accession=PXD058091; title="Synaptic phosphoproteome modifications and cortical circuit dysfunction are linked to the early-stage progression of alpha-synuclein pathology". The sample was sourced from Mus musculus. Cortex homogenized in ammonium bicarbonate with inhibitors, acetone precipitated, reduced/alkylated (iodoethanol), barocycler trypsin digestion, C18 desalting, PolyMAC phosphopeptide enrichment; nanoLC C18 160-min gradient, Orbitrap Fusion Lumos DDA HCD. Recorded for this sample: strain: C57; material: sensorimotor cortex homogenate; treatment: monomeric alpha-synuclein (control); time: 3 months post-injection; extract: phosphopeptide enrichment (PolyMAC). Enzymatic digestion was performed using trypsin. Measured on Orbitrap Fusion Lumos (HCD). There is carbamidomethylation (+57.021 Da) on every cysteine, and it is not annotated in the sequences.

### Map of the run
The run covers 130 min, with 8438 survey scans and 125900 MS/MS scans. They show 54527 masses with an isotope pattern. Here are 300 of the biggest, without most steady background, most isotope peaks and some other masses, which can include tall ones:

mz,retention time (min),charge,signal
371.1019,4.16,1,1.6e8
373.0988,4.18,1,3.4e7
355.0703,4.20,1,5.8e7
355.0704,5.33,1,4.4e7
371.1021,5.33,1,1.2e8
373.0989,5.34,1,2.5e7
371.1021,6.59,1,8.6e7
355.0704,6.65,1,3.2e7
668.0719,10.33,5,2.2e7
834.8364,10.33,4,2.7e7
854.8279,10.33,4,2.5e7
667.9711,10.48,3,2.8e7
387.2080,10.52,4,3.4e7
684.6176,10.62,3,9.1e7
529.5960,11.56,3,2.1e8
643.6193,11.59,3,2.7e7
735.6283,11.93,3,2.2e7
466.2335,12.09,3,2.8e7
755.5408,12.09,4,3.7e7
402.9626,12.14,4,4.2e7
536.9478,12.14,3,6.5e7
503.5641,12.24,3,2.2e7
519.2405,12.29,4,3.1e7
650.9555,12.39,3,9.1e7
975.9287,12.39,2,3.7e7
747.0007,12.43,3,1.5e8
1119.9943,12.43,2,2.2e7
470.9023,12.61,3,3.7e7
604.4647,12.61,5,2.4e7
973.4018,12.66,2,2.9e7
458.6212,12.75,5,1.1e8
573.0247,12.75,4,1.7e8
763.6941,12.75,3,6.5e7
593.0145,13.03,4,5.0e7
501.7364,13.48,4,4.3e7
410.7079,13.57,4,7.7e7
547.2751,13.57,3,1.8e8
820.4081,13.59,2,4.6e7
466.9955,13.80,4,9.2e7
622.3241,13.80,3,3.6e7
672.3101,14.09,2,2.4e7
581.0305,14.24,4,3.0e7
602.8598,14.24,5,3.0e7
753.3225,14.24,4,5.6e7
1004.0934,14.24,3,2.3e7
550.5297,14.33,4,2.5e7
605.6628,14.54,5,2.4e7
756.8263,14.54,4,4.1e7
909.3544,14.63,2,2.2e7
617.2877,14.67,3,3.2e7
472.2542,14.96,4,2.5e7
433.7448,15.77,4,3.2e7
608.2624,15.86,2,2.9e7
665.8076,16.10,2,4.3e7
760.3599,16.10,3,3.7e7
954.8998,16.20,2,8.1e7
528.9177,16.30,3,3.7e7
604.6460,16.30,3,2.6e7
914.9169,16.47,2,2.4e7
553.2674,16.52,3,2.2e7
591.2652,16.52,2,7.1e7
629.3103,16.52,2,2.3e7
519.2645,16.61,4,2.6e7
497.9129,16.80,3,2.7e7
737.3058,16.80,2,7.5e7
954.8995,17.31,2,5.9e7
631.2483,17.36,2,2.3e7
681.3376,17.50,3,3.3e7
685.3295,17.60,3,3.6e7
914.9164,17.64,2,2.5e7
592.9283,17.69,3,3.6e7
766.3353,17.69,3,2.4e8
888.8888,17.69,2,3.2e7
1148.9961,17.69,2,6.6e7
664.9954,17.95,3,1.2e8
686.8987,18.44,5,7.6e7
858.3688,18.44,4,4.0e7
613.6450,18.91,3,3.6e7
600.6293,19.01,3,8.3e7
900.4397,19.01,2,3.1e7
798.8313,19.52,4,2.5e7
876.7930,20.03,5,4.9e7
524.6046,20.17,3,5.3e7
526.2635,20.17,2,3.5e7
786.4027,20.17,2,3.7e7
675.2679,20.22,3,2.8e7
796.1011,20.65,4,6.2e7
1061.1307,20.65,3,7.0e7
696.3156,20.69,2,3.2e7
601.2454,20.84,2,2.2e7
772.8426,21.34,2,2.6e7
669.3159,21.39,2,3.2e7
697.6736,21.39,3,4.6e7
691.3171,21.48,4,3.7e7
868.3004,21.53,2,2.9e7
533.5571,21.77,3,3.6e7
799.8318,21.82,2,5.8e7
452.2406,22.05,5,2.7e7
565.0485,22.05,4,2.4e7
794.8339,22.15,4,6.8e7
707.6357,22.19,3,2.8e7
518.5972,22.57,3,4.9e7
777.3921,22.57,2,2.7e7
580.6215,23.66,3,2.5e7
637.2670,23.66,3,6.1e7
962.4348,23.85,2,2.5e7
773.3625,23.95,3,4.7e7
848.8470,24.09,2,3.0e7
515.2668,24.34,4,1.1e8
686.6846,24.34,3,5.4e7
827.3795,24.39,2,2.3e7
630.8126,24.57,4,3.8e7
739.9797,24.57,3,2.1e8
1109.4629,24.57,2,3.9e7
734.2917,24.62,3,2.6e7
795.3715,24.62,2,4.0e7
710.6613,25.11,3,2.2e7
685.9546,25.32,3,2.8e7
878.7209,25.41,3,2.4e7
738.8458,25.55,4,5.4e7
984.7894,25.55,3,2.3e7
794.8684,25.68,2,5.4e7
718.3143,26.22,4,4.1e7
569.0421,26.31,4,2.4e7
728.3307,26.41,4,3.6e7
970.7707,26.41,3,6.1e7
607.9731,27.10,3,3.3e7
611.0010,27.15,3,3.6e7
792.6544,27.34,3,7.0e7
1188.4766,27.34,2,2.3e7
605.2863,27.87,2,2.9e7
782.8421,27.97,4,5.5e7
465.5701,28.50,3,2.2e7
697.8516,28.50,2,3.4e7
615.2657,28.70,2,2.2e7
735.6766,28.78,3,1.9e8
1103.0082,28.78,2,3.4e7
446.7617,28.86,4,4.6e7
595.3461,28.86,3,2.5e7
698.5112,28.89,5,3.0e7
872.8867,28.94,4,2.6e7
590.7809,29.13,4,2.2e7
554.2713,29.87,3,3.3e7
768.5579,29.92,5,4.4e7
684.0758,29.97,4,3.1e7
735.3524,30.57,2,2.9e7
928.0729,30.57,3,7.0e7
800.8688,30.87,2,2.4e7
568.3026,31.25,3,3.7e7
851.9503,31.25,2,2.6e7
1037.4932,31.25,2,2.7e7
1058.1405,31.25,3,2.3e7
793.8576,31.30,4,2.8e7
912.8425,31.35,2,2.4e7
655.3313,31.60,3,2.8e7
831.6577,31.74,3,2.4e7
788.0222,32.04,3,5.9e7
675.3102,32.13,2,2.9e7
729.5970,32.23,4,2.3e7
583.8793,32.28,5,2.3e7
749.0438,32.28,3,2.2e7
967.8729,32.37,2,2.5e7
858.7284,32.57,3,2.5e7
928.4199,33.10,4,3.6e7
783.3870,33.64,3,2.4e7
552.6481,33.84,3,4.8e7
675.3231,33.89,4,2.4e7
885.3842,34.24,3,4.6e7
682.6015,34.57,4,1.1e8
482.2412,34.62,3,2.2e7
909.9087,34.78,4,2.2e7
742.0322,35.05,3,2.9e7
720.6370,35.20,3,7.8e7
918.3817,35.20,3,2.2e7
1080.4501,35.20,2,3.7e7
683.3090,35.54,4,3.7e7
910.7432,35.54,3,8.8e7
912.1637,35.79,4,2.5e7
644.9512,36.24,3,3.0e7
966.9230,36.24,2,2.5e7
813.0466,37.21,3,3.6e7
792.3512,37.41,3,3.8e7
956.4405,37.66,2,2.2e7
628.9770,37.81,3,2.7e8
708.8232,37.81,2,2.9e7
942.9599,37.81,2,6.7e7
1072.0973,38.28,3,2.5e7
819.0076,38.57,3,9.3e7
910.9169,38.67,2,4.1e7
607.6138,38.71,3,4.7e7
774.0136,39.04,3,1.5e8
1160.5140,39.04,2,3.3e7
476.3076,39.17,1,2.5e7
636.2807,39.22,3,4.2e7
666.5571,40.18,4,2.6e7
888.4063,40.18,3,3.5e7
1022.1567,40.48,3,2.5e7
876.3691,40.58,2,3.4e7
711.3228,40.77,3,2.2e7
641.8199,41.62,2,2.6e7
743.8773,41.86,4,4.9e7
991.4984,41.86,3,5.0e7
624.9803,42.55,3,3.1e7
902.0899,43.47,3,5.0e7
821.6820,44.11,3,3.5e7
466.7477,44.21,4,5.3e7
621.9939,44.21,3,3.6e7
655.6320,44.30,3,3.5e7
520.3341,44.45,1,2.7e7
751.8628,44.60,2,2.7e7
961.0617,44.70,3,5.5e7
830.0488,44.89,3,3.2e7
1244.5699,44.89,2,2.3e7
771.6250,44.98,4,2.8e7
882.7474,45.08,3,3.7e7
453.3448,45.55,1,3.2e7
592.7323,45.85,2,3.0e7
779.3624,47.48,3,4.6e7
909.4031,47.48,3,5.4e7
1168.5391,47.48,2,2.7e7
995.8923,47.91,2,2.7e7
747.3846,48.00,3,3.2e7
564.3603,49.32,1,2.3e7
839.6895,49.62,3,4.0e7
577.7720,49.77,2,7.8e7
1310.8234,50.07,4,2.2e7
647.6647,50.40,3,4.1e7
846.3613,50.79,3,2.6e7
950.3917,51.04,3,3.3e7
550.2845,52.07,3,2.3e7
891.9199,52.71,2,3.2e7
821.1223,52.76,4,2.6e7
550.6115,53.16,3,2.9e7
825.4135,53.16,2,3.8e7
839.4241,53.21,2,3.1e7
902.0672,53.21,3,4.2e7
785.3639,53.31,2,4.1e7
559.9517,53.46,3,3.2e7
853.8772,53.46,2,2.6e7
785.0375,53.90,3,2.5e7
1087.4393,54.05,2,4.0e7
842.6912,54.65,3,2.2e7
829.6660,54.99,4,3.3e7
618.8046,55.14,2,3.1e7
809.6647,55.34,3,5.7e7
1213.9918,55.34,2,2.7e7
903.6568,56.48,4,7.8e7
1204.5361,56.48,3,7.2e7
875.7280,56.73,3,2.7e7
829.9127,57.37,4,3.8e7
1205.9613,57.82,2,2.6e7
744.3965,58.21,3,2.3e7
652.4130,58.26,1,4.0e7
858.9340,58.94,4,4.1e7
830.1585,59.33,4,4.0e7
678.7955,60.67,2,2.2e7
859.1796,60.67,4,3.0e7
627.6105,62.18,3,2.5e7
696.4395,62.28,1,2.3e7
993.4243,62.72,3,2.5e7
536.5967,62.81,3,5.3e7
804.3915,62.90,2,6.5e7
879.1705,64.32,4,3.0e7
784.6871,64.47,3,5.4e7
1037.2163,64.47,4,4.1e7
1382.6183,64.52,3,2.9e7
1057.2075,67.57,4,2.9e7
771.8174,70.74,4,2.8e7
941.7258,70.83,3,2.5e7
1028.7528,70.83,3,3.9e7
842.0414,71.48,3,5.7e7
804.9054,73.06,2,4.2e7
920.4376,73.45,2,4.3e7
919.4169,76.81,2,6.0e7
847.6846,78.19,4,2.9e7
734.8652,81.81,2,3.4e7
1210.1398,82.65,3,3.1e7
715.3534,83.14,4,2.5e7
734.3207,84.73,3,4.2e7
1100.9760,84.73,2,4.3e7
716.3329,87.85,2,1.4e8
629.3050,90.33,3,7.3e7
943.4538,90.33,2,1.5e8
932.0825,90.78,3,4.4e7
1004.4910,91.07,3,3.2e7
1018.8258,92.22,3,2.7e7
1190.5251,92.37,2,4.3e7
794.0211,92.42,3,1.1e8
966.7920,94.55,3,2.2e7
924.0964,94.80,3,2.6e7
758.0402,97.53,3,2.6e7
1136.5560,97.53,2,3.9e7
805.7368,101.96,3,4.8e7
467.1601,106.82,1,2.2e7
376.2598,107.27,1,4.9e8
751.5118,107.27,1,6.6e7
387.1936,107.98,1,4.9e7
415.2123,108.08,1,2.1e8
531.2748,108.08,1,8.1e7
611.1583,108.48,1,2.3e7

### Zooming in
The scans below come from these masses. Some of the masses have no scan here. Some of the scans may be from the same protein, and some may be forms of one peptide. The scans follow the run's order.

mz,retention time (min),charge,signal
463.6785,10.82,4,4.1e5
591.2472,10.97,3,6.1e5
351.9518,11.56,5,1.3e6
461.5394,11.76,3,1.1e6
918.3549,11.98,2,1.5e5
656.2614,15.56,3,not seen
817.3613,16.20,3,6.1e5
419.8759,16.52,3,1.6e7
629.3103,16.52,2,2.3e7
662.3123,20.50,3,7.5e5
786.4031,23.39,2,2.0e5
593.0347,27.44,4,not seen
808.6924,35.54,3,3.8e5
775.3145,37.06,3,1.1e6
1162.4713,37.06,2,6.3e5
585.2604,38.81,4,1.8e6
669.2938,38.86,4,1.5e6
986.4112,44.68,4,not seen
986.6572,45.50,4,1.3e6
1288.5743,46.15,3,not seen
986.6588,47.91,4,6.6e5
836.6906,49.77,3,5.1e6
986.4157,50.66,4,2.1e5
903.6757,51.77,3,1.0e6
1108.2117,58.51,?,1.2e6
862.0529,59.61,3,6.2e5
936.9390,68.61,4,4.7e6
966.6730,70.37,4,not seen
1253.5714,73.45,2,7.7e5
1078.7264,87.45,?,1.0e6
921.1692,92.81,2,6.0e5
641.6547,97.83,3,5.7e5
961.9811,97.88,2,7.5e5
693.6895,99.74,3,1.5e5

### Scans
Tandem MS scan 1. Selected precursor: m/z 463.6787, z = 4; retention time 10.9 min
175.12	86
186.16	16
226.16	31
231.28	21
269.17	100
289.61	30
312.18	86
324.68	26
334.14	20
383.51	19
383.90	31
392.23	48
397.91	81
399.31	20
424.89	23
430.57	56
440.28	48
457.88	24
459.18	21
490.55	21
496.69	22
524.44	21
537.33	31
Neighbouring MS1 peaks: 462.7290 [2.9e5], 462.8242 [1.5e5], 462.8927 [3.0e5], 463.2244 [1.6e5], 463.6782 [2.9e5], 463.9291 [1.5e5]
Ion assignments: y1 (175.12); y2 (312.18); y3 (440.28); y4 (537.33); y4++ (269.17); y5-H2O++ (324.68); internal PK (226.16)
First choice: M[Oxidation]HDSHLS[Phospho]S[Phospho]DEPKHR (confidence 30%); or M[Oxidation]HDS[Phospho]HLSS[Phospho]DEPKHR (confidence 30%); or M[Oxidation]HDS[Phospho]HLS[Phospho]SDEPKHR (confidence 30%)

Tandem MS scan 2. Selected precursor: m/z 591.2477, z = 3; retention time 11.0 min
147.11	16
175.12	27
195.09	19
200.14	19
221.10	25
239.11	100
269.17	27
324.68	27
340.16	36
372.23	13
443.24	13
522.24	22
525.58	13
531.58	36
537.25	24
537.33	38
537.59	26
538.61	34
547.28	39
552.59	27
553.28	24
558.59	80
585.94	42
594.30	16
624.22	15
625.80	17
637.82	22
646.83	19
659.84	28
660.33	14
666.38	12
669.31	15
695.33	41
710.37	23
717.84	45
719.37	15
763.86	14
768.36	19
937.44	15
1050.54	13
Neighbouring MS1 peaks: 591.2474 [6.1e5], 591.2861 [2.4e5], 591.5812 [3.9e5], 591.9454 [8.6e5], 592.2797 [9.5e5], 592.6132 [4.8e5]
Ion assignments: y1 (175.12); y4 (537.33); y4++ (269.17); y5 (666.38); b5 (624.22); y5-H2O++ (324.68); y8-H3PO4 (937.44); y9-H3PO4 (1050.54); y10-H3PO4++ (594.30); y11-H3PO4++ (637.82); y12-H3PO4++ (695.33); y13-H3PO4++ (763.86); b2-CH4SO (221.10); precursor-H3PO4+++ (558.59)
First choice: M[Oxidation]HDSHLSS[Phospho]DEPKHR (confidence 50%); or M[Oxidation]HDSHLS[Phospho]SDEPKHR (confidence 45%)

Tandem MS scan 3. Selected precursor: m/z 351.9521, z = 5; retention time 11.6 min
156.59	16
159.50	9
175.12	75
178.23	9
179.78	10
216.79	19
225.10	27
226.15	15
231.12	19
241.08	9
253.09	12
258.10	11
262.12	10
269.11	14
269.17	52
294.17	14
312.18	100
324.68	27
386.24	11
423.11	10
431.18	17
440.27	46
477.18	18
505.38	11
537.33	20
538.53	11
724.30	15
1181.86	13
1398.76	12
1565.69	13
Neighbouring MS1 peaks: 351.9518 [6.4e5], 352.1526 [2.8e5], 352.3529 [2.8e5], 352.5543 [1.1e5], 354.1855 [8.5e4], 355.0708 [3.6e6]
Ion assignments: y1 (175.12); y2 (312.18); y2++ (156.59); y3 (440.27); y4 (537.33); y4++ (269.17); y4+++ (179.78); b2 (269.11); y2-H2O (294.17); y5-H2O++ (324.68); internal SH (225.10); internal PK (226.15); internal HD (253.09); internal HDSH (477.18)
First choice: MHDSHLS[Phospho]SDEPKHR (confidence 30%); or MHDS[Phospho]HLSSDEPKHR (confidence 30%); or MHDSHLSS[Phospho]DEPKHR (confidence 30%)

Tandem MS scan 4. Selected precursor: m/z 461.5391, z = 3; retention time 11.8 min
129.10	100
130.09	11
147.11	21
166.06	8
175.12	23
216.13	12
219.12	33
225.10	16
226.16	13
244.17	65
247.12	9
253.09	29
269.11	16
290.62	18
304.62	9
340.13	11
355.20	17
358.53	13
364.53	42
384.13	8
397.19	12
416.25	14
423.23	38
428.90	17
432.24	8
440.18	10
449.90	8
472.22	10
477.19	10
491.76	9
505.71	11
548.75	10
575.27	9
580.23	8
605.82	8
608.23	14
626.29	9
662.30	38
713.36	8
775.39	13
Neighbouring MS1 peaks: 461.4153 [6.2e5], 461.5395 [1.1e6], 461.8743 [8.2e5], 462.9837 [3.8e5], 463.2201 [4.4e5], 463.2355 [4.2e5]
Ion assignments: y1 (147.11); y2 (244.17); y5 (575.27); y6 (662.30); y7 (775.39); y11++ (626.29); b2 (269.11); b3 (384.13); b5 (608.23); b5++ (304.62); b9++ (505.71); y1-H2O (129.10); y1-NH3 (130.09); y2-H2O (226.16); y3-H2O (355.20); y10-H2O++ (548.75); a5 (580.23); internal HDS (340.13); internal HDSH (477.19)
First choice: MHDSHLSSDEPK (confidence 99%)

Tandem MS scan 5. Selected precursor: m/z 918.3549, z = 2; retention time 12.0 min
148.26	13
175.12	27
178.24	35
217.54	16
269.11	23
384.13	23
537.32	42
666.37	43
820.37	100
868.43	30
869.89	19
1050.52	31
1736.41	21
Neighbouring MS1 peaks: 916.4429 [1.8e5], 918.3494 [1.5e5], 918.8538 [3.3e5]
Ion assignments: y1 (175.12); y4 (537.32); y5 (666.37); y7 (868.43); b2 (269.11); b3 (384.13); y9-H3PO4 (1050.52)
First choice: MHDS[Phospho]HLS[Phospho]SDEPKHR (confidence 95%)

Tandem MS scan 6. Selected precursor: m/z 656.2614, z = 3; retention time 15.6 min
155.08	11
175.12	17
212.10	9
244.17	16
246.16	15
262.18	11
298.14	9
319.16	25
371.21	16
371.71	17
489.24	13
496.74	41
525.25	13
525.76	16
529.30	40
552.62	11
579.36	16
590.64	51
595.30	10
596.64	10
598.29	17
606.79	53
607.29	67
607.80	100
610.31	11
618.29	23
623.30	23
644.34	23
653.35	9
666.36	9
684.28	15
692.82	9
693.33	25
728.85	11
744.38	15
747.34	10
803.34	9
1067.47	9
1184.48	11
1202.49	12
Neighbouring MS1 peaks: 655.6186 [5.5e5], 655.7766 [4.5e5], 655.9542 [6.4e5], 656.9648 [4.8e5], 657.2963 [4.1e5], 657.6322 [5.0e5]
Ion assignments: y1 (175.12); y2 (246.16); y4 (489.24); y5 (618.29); y6 (747.34); y11-H3PO4 (1202.49)
First choice: EAELSHPSSDS[Phospho]EENEAR (confidence 30%); or EAELSHPSS[Phospho]DSEENEAR (confidence 30%); or EAELSHPS[Phospho]SDSEENEAR (confidence 15%); or EAELS[Phospho]HPSSDSEENEAR (confidence 15%)

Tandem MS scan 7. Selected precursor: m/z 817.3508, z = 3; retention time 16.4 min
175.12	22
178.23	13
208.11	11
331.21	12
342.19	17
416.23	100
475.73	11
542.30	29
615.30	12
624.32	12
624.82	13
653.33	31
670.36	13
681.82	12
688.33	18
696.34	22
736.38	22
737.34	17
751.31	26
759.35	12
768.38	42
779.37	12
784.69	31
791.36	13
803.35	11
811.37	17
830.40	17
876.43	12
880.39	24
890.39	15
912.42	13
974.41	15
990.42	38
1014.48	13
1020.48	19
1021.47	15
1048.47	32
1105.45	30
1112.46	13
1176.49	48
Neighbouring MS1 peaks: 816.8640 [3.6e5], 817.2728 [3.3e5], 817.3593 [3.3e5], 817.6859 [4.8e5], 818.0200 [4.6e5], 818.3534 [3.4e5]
Ion assignments: y1 (175.12); y3 (331.21); y5 (542.30); y7 (670.36); y8 (830.40); y9 (990.42); y10 (1105.45); y11 (1176.49); b3 (342.19); b7 (696.34); b8 (811.37); y7-NH3 (653.33); b9-H3PO4 (880.39); b13-H3PO4++ (624.32); b14-H3PO4++ (681.82); precursor-H3PO4+++ (784.69); b13-H3PO4++ iso1 (624.82)
First choice: GRQPGAEDS[Phospho]PAKADCCGAPNGVR (confidence 99%)

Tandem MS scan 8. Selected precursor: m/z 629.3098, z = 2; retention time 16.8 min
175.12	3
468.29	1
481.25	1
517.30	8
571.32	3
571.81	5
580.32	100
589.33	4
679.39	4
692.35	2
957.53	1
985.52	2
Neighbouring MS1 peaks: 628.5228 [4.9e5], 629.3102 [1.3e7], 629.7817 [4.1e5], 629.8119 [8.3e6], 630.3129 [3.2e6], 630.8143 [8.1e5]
Ion assignments: y1 (175.12); y4 (468.29); y6 (679.39); y9++ (517.30); b5-H3PO4 (481.25); b7-H3PO4 (692.35); b10-H3PO4 (985.52); precursor-H3PO4++ (580.32)
First choice: GS[Phospho]PTRPNPPVR (confidence 90%)

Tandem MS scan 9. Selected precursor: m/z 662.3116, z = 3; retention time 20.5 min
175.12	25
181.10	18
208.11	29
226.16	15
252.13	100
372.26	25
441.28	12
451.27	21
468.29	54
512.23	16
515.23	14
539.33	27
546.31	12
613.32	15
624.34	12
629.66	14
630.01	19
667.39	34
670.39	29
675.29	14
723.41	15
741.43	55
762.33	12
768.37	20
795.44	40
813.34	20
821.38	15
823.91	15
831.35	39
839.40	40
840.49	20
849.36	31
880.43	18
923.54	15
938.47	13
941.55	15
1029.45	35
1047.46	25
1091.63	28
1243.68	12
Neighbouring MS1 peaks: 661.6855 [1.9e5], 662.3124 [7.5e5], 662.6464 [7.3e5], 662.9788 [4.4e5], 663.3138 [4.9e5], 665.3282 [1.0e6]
Ion assignments: y3 (372.26); y6 (768.37); y7 (839.40); y8 (938.47); b5 (512.23); b6 (675.29); b7 (762.33); b8 (849.36); b10 (1047.46); y4-H3PO4 (441.28); y6-H3PO4 (670.39); y7-H3PO4 (741.43); y8-H3PO4 (840.49); y9-H3PO4 (941.55); b8-H2O (831.35); b10-H2O (1029.45); b10-H2O++ (515.23); internal PK (226.16)
First choice: AAMHTYSSPTVATQS[Phospho]PKK (confidence 99%)

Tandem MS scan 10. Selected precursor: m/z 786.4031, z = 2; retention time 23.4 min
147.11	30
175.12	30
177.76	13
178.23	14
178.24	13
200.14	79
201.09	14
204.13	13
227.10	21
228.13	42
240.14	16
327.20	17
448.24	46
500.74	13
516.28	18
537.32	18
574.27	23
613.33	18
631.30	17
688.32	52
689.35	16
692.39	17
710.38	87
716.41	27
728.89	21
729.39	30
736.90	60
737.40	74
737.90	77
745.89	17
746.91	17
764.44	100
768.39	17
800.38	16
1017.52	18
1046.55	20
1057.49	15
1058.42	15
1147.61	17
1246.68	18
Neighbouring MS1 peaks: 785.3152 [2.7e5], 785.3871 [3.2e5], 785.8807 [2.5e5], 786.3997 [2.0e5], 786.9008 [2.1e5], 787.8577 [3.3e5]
Ion assignments: y1 (147.11); y2 (204.13); y5 (516.28); y6 (613.33); y7 (710.38); y13++ (729.39); b2 (228.13); b3 (327.20); y11-H3PO4 (1147.61); y12-H3PO4 (1246.68); b7-H3PO4 (764.44); a2 (200.14); precursor-H3PO4++ (737.40); precursor-H3PO4++ iso1 (737.90)
First choice: NIVTPRT[Phospho]PPPSQGK (confidence 90%); or NIVT[Phospho]PRTPPPSQGK (confidence 5%)

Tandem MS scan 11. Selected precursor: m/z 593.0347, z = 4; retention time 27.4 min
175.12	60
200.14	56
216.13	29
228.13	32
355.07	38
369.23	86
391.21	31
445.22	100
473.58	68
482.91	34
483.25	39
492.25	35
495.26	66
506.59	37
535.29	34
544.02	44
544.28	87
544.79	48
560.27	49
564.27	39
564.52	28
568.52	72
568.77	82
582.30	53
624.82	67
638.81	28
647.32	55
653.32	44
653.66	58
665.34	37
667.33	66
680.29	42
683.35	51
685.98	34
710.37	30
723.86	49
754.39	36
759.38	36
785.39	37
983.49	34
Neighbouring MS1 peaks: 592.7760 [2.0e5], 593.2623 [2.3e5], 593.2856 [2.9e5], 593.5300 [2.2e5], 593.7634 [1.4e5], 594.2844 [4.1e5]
Ion assignments: y1 (175.12); y3 (369.23); b6++ (391.21); b11++ (638.81); b12++ (667.33); b12+++ (445.22); b13++ (723.86); b13+++ (482.91); b14++ (759.38); b14+++ (506.59); y5-H3PO4 (495.26); y6-H3PO4 (582.30); y7-H3PO4 (683.35); y8-H3PO4 (754.39); b13+++ iso1 (483.25)
First choice: YRPLHNAASHEGLAATSGS[Phospho]PPR (confidence 95%)

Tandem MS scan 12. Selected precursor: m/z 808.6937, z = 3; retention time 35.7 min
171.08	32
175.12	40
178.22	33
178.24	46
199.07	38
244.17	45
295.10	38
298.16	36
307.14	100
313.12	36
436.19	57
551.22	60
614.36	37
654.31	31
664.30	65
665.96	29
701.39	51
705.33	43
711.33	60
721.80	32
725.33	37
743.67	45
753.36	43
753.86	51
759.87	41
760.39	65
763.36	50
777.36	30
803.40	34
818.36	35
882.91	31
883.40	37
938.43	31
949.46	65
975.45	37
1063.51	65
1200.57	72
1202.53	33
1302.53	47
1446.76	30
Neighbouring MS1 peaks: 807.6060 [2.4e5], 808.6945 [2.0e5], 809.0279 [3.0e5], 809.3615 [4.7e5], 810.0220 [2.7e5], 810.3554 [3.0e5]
Ion assignments: y2 (307.14); y3 (436.19); y4 (551.22); y5 (664.30); y6 (763.36); y8 (949.46); y9 (1063.51); y10 (1200.57); y13++ (753.36); y15++ (882.91); y16-NH3++ (938.43); b2-H2O (199.07); b3-H2O (313.12); y13++ iso1 (753.86); y15++ iso1 (883.40)
First choice: ESNSNQCVYAAHNSVVIDECK (confidence 99%)

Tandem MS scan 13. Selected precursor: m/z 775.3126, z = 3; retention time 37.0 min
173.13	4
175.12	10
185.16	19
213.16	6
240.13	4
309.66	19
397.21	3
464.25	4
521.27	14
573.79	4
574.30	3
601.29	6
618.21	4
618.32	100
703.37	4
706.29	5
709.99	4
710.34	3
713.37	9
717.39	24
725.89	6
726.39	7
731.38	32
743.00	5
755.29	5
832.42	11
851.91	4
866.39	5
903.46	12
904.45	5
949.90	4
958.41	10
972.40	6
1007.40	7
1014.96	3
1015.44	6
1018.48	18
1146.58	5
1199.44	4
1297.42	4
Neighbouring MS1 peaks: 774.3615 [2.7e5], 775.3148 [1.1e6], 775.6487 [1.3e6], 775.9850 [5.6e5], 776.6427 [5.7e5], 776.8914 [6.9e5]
Ion assignments: y1 (175.12); y4 (464.25); y5 (521.27); y6 (618.32); y6++ (309.66); y7 (717.39); y8 (832.42); y9 (903.46); y10 (1018.48); y11 (1146.58); y11++ (573.79); b2 (213.16); y6-NH3 (601.29); y16-H3PO4++ (866.39); y18-H3PO4++ (1007.40); b4-H3PO4 (397.21); b13-H3PO4++ (755.29); a2 (185.16)
First choice: VLS[Phospho]DS[Phospho]EEEEKDADVPGTSTR (confidence 99%)

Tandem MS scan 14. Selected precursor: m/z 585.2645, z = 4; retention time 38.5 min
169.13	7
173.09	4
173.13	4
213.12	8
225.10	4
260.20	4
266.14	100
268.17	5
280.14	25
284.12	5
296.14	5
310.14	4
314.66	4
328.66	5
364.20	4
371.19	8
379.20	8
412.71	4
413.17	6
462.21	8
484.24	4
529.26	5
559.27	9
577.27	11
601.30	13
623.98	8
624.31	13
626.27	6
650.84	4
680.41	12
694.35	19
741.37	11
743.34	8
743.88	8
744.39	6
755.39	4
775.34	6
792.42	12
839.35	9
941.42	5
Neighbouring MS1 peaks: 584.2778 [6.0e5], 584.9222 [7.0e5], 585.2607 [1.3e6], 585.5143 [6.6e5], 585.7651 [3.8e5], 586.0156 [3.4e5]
Ion assignments: y2 (260.20); y6 (680.41); y13++ (743.34); b2 (225.10); b3 (296.14); y11-H3PO4++ (601.30); y12-H3PO4++ (650.84); y13-H3PO4++ (694.35); y15-H3PO4++ (792.42); b5-H3PO4 (462.21); b6-H3PO4 (559.27); b6-H3PO4++ (280.14); b7-H3PO4++ (328.66); b8-H3PO4 (755.39)
First choice: HSAPS[Phospho]PPVSVGS[Phospho]EEHPHSVLK (confidence 95%)

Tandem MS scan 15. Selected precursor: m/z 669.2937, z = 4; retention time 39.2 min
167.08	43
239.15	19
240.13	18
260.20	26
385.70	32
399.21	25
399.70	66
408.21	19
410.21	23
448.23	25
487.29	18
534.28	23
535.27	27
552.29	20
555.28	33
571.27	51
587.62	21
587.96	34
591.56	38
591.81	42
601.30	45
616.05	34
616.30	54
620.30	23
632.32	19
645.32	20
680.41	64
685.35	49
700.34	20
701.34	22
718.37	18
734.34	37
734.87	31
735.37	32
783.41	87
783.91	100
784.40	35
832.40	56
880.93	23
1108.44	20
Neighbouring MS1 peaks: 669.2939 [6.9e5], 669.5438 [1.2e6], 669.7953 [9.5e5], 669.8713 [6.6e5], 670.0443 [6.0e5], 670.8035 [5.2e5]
Ion assignments: y2 (260.20); y6 (680.41); b5 (552.29); y11-H3PO4++ (601.30); y13-H3PO4++ (734.34); y15-H3PO4++ (832.40); y16-H3PO4++ (880.93); b2-H2O (239.15); b2-NH3 (240.13); b5-H2O (534.28); b5-NH3 (535.27); b6-NH3 (632.32); b7-H3PO4 (718.37); b8-H3PO4++ (408.21)
First choice: QKHSAPS[Phospho]PPVS[Phospho]VGS[Phospho]EEHPHSVLK (confidence 85%)

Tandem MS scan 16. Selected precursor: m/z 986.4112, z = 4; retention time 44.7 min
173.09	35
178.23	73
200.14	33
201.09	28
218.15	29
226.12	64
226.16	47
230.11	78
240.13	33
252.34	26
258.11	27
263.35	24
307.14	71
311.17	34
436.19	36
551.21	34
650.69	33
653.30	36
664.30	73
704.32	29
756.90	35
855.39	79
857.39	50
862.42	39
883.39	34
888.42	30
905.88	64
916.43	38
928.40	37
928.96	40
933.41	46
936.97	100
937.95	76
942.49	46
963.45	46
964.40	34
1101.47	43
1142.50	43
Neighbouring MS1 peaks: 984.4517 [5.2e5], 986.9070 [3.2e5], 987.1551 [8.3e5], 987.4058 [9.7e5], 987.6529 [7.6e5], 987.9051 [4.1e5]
Ion assignments: no ion series assigned
First choice: no peptide assigned

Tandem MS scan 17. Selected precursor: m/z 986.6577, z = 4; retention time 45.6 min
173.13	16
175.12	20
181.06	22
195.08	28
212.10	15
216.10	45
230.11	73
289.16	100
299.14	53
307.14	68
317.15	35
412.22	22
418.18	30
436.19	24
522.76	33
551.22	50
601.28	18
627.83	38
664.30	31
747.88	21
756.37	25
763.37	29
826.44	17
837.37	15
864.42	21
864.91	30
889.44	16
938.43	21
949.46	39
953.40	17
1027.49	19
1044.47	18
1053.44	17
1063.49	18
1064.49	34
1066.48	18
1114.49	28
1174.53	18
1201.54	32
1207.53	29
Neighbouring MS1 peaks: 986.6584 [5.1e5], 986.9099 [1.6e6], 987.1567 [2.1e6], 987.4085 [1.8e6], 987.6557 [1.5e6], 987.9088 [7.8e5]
Ion assignments: y2 (307.14); y3 (436.19); y4 (551.22); y5 (664.30); y6 (763.37); y8 (949.46); y9 (1064.49); y10 (1201.54); y10++ (601.28); b2 (230.11); b3 (317.15); y3-H2O (418.18); b2-H2O (212.10); b3-H2O (299.14); b4-H2O (412.22); internal QS (216.10)
First choice: TQSIY[Phospho]DDKNHRESNSNQCVY[Phospho]AAHN[Deamidated]SVVIDECK as its M+1 isotope (confidence 85%)

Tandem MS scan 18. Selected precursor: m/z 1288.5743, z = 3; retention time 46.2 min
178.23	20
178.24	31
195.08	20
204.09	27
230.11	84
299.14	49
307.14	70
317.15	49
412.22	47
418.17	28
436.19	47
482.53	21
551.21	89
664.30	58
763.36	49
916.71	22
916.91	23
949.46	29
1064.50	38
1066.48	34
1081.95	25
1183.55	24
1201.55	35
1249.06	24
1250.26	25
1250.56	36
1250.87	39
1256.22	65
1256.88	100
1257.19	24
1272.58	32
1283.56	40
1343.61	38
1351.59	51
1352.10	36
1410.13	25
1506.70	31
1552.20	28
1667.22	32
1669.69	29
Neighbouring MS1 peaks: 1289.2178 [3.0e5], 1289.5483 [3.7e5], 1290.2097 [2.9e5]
Ion assignments: y2 (307.14); y3 (436.19); y4 (551.21); y5 (664.30); y6 (763.36); y8 (949.46); b2 (230.11); b3 (317.15); y3-H2O (418.17); y10-NH3 (1183.55); b3-H2O (299.14); b4-H2O (412.22)
First choice: TQSIYDDKNHRESNS[Phospho]NQCVYAAHNSVVIDECK as its M+2 isotope (confidence 35%); or TQSIYDDKNHRES[Phospho]NSNQCVYAAHNSVVIDECK as its M+2 isotope (confidence 35%); or TQSIYDDKNHRESNSNQCVY[Phospho]AAHNSVVIDECK as its M+2 isotope (confidence 5%)

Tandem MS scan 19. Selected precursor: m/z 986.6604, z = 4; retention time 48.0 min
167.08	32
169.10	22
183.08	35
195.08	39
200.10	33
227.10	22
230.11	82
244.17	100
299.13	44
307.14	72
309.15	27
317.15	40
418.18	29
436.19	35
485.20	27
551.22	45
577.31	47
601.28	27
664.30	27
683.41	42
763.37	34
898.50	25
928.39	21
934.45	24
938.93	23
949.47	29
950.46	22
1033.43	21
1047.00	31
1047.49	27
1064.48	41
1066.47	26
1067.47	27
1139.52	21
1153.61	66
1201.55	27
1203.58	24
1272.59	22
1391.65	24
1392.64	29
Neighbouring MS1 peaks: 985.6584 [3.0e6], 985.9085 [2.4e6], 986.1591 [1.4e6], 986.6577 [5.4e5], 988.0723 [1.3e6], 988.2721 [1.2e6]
Ion assignments: y2 (307.14); y3 (436.19); y4 (551.22); y5 (664.30); y6 (763.37); y8 (949.47); y9 (1064.48); y10 (1201.55); y10++ (601.28); y11 (1272.59); b2 (230.11); b3 (317.15); b15++ (928.39); y3-H2O (418.18); b3-H2O (299.13); b9-H2O (1047.49)
First choice: TQSIYDDKNHRES[Phospho]NSNQCVY[Phospho]AAHN[Deamidated]SVVIDECK as its M+1 isotope (confidence 90%)

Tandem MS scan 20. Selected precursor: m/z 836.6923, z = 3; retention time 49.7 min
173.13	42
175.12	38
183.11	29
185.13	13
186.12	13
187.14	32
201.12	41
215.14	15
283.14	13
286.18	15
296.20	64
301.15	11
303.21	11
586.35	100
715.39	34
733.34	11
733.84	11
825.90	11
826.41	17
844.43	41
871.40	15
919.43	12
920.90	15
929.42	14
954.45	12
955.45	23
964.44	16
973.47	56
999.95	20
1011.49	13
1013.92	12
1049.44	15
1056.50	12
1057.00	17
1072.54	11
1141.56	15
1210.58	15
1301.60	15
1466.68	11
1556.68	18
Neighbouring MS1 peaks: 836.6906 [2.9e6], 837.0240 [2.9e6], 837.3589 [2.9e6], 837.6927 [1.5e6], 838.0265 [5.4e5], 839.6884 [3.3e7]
Ion assignments: y1 (175.12); y2 (303.21); y4 (586.35); y5 (715.39); y6 (844.43); y7 (973.47); y8 (1072.54); b2 (201.12); y9-H3PO4 (1141.56); y10-H3PO4 (1301.60); b2-H2O (183.11); b3-H2O (296.20); a2 (173.13); internal LA (185.13); internal GK (186.12); internal TL-CO (187.14); internal TL (215.14); internal TLA (286.18); internal N[Deamidated]GK (301.15)
First choice: VTLAAN[Deamidated]GKS[Phospho]ADCS[Phospho]VEEEPWKR (confidence 75%); or VTLAANGKS[Phospho]ADCS[Phospho]VEEEPWKR as its M+1 isotope (confidence 15%)

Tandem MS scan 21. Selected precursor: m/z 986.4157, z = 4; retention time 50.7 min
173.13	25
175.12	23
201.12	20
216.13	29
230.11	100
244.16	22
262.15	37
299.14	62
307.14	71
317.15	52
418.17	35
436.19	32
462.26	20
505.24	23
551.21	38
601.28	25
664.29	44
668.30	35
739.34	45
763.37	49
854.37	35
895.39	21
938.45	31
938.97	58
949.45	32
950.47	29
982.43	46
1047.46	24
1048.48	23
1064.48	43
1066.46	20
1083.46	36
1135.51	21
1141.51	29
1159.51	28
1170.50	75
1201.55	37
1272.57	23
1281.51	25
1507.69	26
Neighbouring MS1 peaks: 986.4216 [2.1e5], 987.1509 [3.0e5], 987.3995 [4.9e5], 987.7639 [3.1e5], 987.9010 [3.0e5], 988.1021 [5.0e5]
Relative to scan 12, the neutral mass is about 1518.57 Da heavier. Recurring here: that scan's y2, y3, y4, y5, y6 and y8.
Ion assignments: y2 (307.14); y3 (436.19); y4 (551.21); y5 (664.29); y6 (763.37); y8 (949.45); y9 (1064.48); y10 (1201.55); y10++ (601.28); y11 (1272.57); b2 (230.11); b3 (317.15); y3-H2O (418.17); y9-NH3 (1047.46); b3-H2O (299.14); internal SI-CO (173.13); internal SI (201.12)
First choice: TQSIY[Phospho]DDKNHRES[Phospho]NSNQCVYAAHN[Deamidated]SVVIDECK (confidence 85%)

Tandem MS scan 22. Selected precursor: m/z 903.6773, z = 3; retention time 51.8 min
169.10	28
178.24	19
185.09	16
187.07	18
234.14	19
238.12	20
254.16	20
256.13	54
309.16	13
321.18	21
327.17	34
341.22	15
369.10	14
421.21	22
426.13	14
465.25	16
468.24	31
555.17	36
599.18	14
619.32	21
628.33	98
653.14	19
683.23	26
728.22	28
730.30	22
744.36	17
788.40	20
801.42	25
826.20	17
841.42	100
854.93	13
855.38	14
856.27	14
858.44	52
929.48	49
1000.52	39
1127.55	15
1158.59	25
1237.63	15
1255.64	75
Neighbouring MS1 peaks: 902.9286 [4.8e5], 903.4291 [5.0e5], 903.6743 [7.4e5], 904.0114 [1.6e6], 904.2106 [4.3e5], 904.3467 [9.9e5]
Ion assignments: y2 (234.14); y3 (321.18); y4 (468.24); y8 (858.44); y9 (929.48); y9++ (465.25); y10 (1000.52); y12 (1158.59); y13 (1255.64); y13++ (628.33); y8-NH3 (841.42); y8-NH3++ (421.21); y13-H2O (1237.63); y13-H2O++ (619.32); b7-H3PO4 (826.20); internal GE (187.07); internal PGT-H2O (238.12); internal PGT (256.13); internal PGTA (327.17)
First choice: [Acetyl]-MDS[Phospho]DS[Phospho]GEQSEGEPGTAAGPHVFSSK (confidence 55%); or [Acetyl]-MDSDS[Phospho]GEQS[Phospho]EGEPGTAAGPHVFSSK (confidence 15%); or [Acetyl]-MDS[Phospho]DSGEQS[Phospho]EGEPGTAAGPHVFSSK (confidence 15%)

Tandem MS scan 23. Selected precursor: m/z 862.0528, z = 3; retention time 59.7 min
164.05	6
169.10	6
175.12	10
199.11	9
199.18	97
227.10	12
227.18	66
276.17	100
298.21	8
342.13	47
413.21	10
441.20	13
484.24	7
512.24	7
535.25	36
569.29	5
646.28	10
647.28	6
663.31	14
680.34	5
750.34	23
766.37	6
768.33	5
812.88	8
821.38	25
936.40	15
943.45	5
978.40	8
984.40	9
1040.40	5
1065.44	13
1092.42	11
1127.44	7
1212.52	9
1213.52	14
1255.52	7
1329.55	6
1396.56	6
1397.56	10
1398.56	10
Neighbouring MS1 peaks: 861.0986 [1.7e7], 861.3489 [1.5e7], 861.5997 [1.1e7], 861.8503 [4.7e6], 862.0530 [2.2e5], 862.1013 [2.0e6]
Ion assignments: no ion series assigned
First choice: unassigned

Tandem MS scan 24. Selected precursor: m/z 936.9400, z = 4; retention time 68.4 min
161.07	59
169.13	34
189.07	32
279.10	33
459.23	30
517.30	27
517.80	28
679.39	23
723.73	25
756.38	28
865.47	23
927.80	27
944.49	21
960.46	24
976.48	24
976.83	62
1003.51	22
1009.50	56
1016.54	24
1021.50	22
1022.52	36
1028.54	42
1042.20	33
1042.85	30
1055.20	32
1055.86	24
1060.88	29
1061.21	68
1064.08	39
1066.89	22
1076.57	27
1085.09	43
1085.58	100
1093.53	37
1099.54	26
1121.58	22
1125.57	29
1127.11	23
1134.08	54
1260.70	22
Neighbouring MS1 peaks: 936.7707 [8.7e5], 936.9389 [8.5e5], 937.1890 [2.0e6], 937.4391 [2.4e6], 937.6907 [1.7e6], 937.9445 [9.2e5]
Ion assignments: y6 (679.39); y9++ (517.30); y20++ (1021.50); y22++ (1134.08); y22+++ (756.38); y31+++ (1093.53); b2 (189.07); y22-H3PO4++ (1085.09); y22-NH3++ (1125.57); a2 (161.07); internal PVFD (459.23); y9++ iso1 (517.80); y22-H3PO4++ iso1 (1085.58)
First choice: GMYDGPVFDLTTT[Phospho]PKGGTPAGSTRGS[Phospho]PTRPNPPVR (confidence 10%); or GMYDGPVFDLT[Phospho]TTPKGGTPAGSTRGS[Phospho]PTRPNPPVR (confidence 10%); or GMYDGPVFDLTTT[Phospho]PKGGT[Phospho]PAGSTRGSPTRPNPPVR (confidence 5%); or GMYDGPVFDLT[Phospho]TTPKGGT[Phospho]PAGSTRGSPTRPNPPVR (confidence 5%)

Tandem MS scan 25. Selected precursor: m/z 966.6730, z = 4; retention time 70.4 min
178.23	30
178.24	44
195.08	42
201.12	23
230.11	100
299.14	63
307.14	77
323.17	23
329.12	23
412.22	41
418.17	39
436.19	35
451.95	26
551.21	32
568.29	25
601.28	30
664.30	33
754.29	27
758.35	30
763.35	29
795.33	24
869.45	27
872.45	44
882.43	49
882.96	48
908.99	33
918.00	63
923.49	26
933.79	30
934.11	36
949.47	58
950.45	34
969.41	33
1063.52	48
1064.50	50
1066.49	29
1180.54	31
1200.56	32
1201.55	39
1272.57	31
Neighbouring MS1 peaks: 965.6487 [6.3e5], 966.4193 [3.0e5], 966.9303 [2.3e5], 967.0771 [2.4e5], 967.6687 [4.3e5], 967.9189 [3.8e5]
Ion assignments: y2 (307.14); y3 (436.19); y4 (551.21); y5 (664.30); y6 (763.35); y8 (949.47); y9 (1064.50); y10 (1201.55); y10++ (601.28); y11 (1272.57); b2 (230.11); y3-H2O (418.17); b3-H3PO4 (299.14); b4-H3PO4 (412.22)
First choice: TQS[Phospho]IYDDKNHRESNSNQCVYAAHN[Deamidated]SVVIDECK as its M+1 isotope (confidence 60%); or TQS[Phospho]IYDDKNHRESNSNQCVYAAHNSVVIDECK as its M+2 isotope (confidence 10%)

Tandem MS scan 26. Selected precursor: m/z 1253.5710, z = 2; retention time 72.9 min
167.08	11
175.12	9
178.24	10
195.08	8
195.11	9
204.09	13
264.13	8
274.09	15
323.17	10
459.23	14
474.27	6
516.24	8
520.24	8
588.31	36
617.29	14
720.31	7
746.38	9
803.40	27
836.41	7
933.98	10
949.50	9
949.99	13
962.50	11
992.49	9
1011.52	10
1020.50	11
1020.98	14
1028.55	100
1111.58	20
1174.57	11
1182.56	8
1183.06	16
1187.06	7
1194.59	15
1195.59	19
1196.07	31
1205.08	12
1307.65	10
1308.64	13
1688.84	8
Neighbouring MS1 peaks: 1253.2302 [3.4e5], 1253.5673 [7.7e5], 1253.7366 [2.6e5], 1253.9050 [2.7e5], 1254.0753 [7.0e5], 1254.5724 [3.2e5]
Ion assignments: y1 (175.12); y6 (588.31); y8 (746.38); y9 (803.40); y11 (1028.55); b7 (720.31); y11-NH3 (1011.52); y12-H3PO4 (1111.58); internal PVFD (459.23)
First choice: GMYDGPVFDLTTT[Phospho]PKGGTPAGSTR (confidence 85%)

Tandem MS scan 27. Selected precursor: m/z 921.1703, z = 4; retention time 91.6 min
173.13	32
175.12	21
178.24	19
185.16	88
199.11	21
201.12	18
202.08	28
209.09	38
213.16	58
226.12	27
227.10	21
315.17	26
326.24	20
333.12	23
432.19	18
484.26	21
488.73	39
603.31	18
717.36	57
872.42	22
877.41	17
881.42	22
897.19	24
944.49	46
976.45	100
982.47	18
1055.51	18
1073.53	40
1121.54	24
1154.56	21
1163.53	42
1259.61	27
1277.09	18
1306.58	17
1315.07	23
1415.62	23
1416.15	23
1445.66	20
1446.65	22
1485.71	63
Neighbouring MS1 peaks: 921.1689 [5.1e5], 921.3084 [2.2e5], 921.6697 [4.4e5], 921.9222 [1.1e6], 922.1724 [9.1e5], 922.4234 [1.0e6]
Ion assignments: y1 (175.12); y6 (717.36); y8 (944.49); y9 (1073.53); y10 (1259.61); y12 (1485.71); y9-H2O (1055.51); b2-NH3 (226.12)
First choice: NKGPS[Phospho]PVSSEGIKDFFS[Phospho]MKPEWENLNQSNVR (confidence 10%); or NKGPSPVS[Phospho]SEGIKDFFS[Phospho]MKPEWENLNQSNVR (confidence 10%); or NKGPSPVSS[Phospho]EGIKDFFS[Phospho]MKPEWENLNQSNVR (confidence 10%); or NKGPSPVS[Phospho]S[Phospho]EGIKDFFSMKPEWENLNQSNVR (confidence 5%)

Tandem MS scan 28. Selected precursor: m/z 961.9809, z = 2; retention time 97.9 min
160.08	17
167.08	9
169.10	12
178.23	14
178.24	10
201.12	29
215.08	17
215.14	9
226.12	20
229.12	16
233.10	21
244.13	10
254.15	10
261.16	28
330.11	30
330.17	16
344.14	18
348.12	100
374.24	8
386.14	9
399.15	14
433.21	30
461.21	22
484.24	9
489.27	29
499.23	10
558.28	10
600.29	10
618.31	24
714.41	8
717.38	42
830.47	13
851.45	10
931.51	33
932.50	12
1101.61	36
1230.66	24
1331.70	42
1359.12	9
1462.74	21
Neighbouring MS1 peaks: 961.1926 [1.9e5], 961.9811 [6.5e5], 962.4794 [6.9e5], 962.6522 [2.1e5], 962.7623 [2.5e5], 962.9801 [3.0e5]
Ion assignments: y2 (261.16); y3 (374.24); y4 (489.27); y5 (618.31); y6 (717.38); y7 (830.47); y8 (931.51); y10 (1101.61); y11 (1230.66); y12 (1331.70); y13 (1462.74); b2 (233.10); b3 (348.12); b4 (461.21); y2-NH3 (244.13); y5-H2O (600.29); b2-H2O (215.08); b3-H2O (330.11); a4 (433.21); internal DI-CO (201.12); internal IT (215.14); internal DI (229.12); internal TDI (330.17); internal VED (344.14)
First choice: MTDIMTEGITIVEDINK (confidence 99%)

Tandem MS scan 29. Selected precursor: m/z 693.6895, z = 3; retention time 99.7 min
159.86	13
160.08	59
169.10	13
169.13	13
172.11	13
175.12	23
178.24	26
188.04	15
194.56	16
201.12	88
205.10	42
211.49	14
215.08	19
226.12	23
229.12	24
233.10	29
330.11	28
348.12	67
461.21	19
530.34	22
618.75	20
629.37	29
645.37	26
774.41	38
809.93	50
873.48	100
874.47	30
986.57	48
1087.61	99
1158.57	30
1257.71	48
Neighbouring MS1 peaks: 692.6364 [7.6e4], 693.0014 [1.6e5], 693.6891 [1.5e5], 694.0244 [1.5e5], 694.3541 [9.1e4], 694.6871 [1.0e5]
Against scan 28, the neutral mass is about 156.10 Da heavier. Recurring here: scan 28's b2, b3 and b4. Shifted by that mass: scan 28's y3 to 530.34 (y4 here), y4 to 645.37 (y5 here), y5 to 774.41 (y6 here), y6 to 873.48 (y7 here), y7 to 986.57 (y8 here).
Ion assignments: y1 (175.12); y4 (530.34); y5 (645.37); y6 (774.41); y7 (873.48); y8 (986.57); y9 (1087.61); y11 (1257.71); y11++ (629.37); y14++ (809.93); b2 (233.10); b3 (348.12); b4 (461.21); b2-H2O (215.08); b3-H2O (330.11); a2 (205.10); internal DI-CO (201.12); internal DI (229.12)
First choice: MTDIMTEGITIVEDINKR (confidence 99%)

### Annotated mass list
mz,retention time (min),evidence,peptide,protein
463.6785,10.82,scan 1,M[Oxidation]HDSHLS[Phospho]S[Phospho]DEPKHR (site uncertain),Slc1a2
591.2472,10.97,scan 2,M[Oxidation]HDSHLSS[Phospho]DEPKHR (site uncertain),Slc1a2
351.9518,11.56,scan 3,MHDSHLS[Phospho]SDEPKHR (site uncertain),Slc1a2
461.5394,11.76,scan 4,MHDSHLSSDEPK,Slc1a2
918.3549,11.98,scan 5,MHDS[Phospho]HLS[Phospho]SDEPKHR,Slc1a2
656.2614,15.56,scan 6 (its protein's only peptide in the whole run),EAELSHPSSDS[Phospho]EENEAR (site uncertain),Trpm3 (rests on one peptide)
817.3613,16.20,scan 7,GRQPGAEDS[Phospho]PAKADCCGAPNGVR,Sgpp1
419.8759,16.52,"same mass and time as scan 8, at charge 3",GS[Phospho]PTRPNPPVR,Dpysl3
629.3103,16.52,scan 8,GS[Phospho]PTRPNPPVR,Dpysl3
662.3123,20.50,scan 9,AAMHTYSSPTVATQS[Phospho]PKK,Ddx20
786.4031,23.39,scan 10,NIVTPRT[Phospho]PPPSQGK (site uncertain),Mbp
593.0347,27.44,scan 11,YRPLHNAASHEGLAATSGS[Phospho]PPR,Samd14
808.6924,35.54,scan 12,ESNSNQCVYAAHNSVVIDECK,Slc1a2
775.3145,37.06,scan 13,VLS[Phospho]DS[Phospho]EEEEKDADVPGTSTR,Phip
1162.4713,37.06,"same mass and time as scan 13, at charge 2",VLS[Phospho]DS[Phospho]EEEEKDADVPGTSTR,Phip
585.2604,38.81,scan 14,HSAPS[Phospho]PPVSVGS[Phospho]EEHPHSVLK,Purg
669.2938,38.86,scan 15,QKHSAPS[Phospho]PPVS[Phospho]VGS[Phospho]EEHPHSVLK,Purg
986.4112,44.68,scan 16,unassigned,-
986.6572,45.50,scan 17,TQSIY[Phospho]DDKNHRESNSNQCVY[Phospho]AAHN[Deamidated]SVVIDECK as its M+1 isotope,Slc1a2
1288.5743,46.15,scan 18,TQSIYDDKNHRESNS[Phospho]NQCVYAAHNSVVIDECK as its M+2 isotope (only a guess),"Slc1a2, if the peptide is right"
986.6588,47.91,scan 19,TQSIYDDKNHRES[Phospho]NSNQCVY[Phospho]AAHN[Deamidated]SVVIDECK as its M+1 isotope,Slc1a2
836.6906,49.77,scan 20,VTLAAN[Deamidated]GKS[Phospho]ADCS[Phospho]VEEEPWKR (uncertain),Slc1a2
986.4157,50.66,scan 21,TQSIY[Phospho]DDKNHRES[Phospho]NSNQCVYAAHN[Deamidated]SVVIDECK,Slc1a2
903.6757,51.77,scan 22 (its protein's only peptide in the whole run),[Acetyl]-MDS[Phospho]DS[Phospho]GEQSEGEPGTAAGPHVFSSK (site uncertain),Tnfaip8l3 (rests on one peptide)
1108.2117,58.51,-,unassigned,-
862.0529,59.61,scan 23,unassigned,-
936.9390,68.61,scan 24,GMYDGPVFDLTTT[Phospho]PKGGTPAGSTRGS[Phospho]PTRPNPPVR (only a guess),"Dpysl3, if the peptide is right"
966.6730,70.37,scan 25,TQS[Phospho]IYDDKNHRESNSNQCVYAAHN[Deamidated]SVVIDECK as its M+1 isotope (uncertain),"Slc1a2, if the peptide is right"
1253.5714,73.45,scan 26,GMYDGPVFDLTTT[Phospho]PKGGTPAGSTR,Dpysl3
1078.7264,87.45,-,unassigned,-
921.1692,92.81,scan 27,NKGPS[Phospho]PVSSEGIKDFFS[Phospho]MKPEWENLNQSNVR (only a guess),"Slc12a5, if the peptide is right"
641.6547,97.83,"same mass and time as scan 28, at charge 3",MTDIMTEGITIVEDINK,Stxbp1
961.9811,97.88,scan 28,MTDIMTEGITIVEDINK,Stxbp1
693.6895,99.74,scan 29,MTDIMTEGITIVEDINKR,Stxbp1

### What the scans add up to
- Scans 1, 2, 3, 4, 5, 12, 17, 19, 20 and 21: 5 peptides of Excitatory amino acid transporter 2 (Slc1a2, P43006). These scans cover residues 18-31 and 518-570 of its 572 residues. Scans 18 and 25 may belong here too.
- Scans 8 and 26: 2 peptides of Dihydropyrimidinase-related protein 3 (Dpysl3, Q62188). These scans cover residues 497-531 of its 570 residues. Scan 24 may belong here too.
- Scans 14 and 15: 2 peptides of Purine-rich element-binding protein gamma (Purg, Q8R4E6). These scans cover residues 153-175 of its 350 residues.
- Scans 28 and 29: 2 peptides of Syntaxin-binding protein 1 (Stxbp1, O08599). These scans cover residues 47-64 of its 594 residues.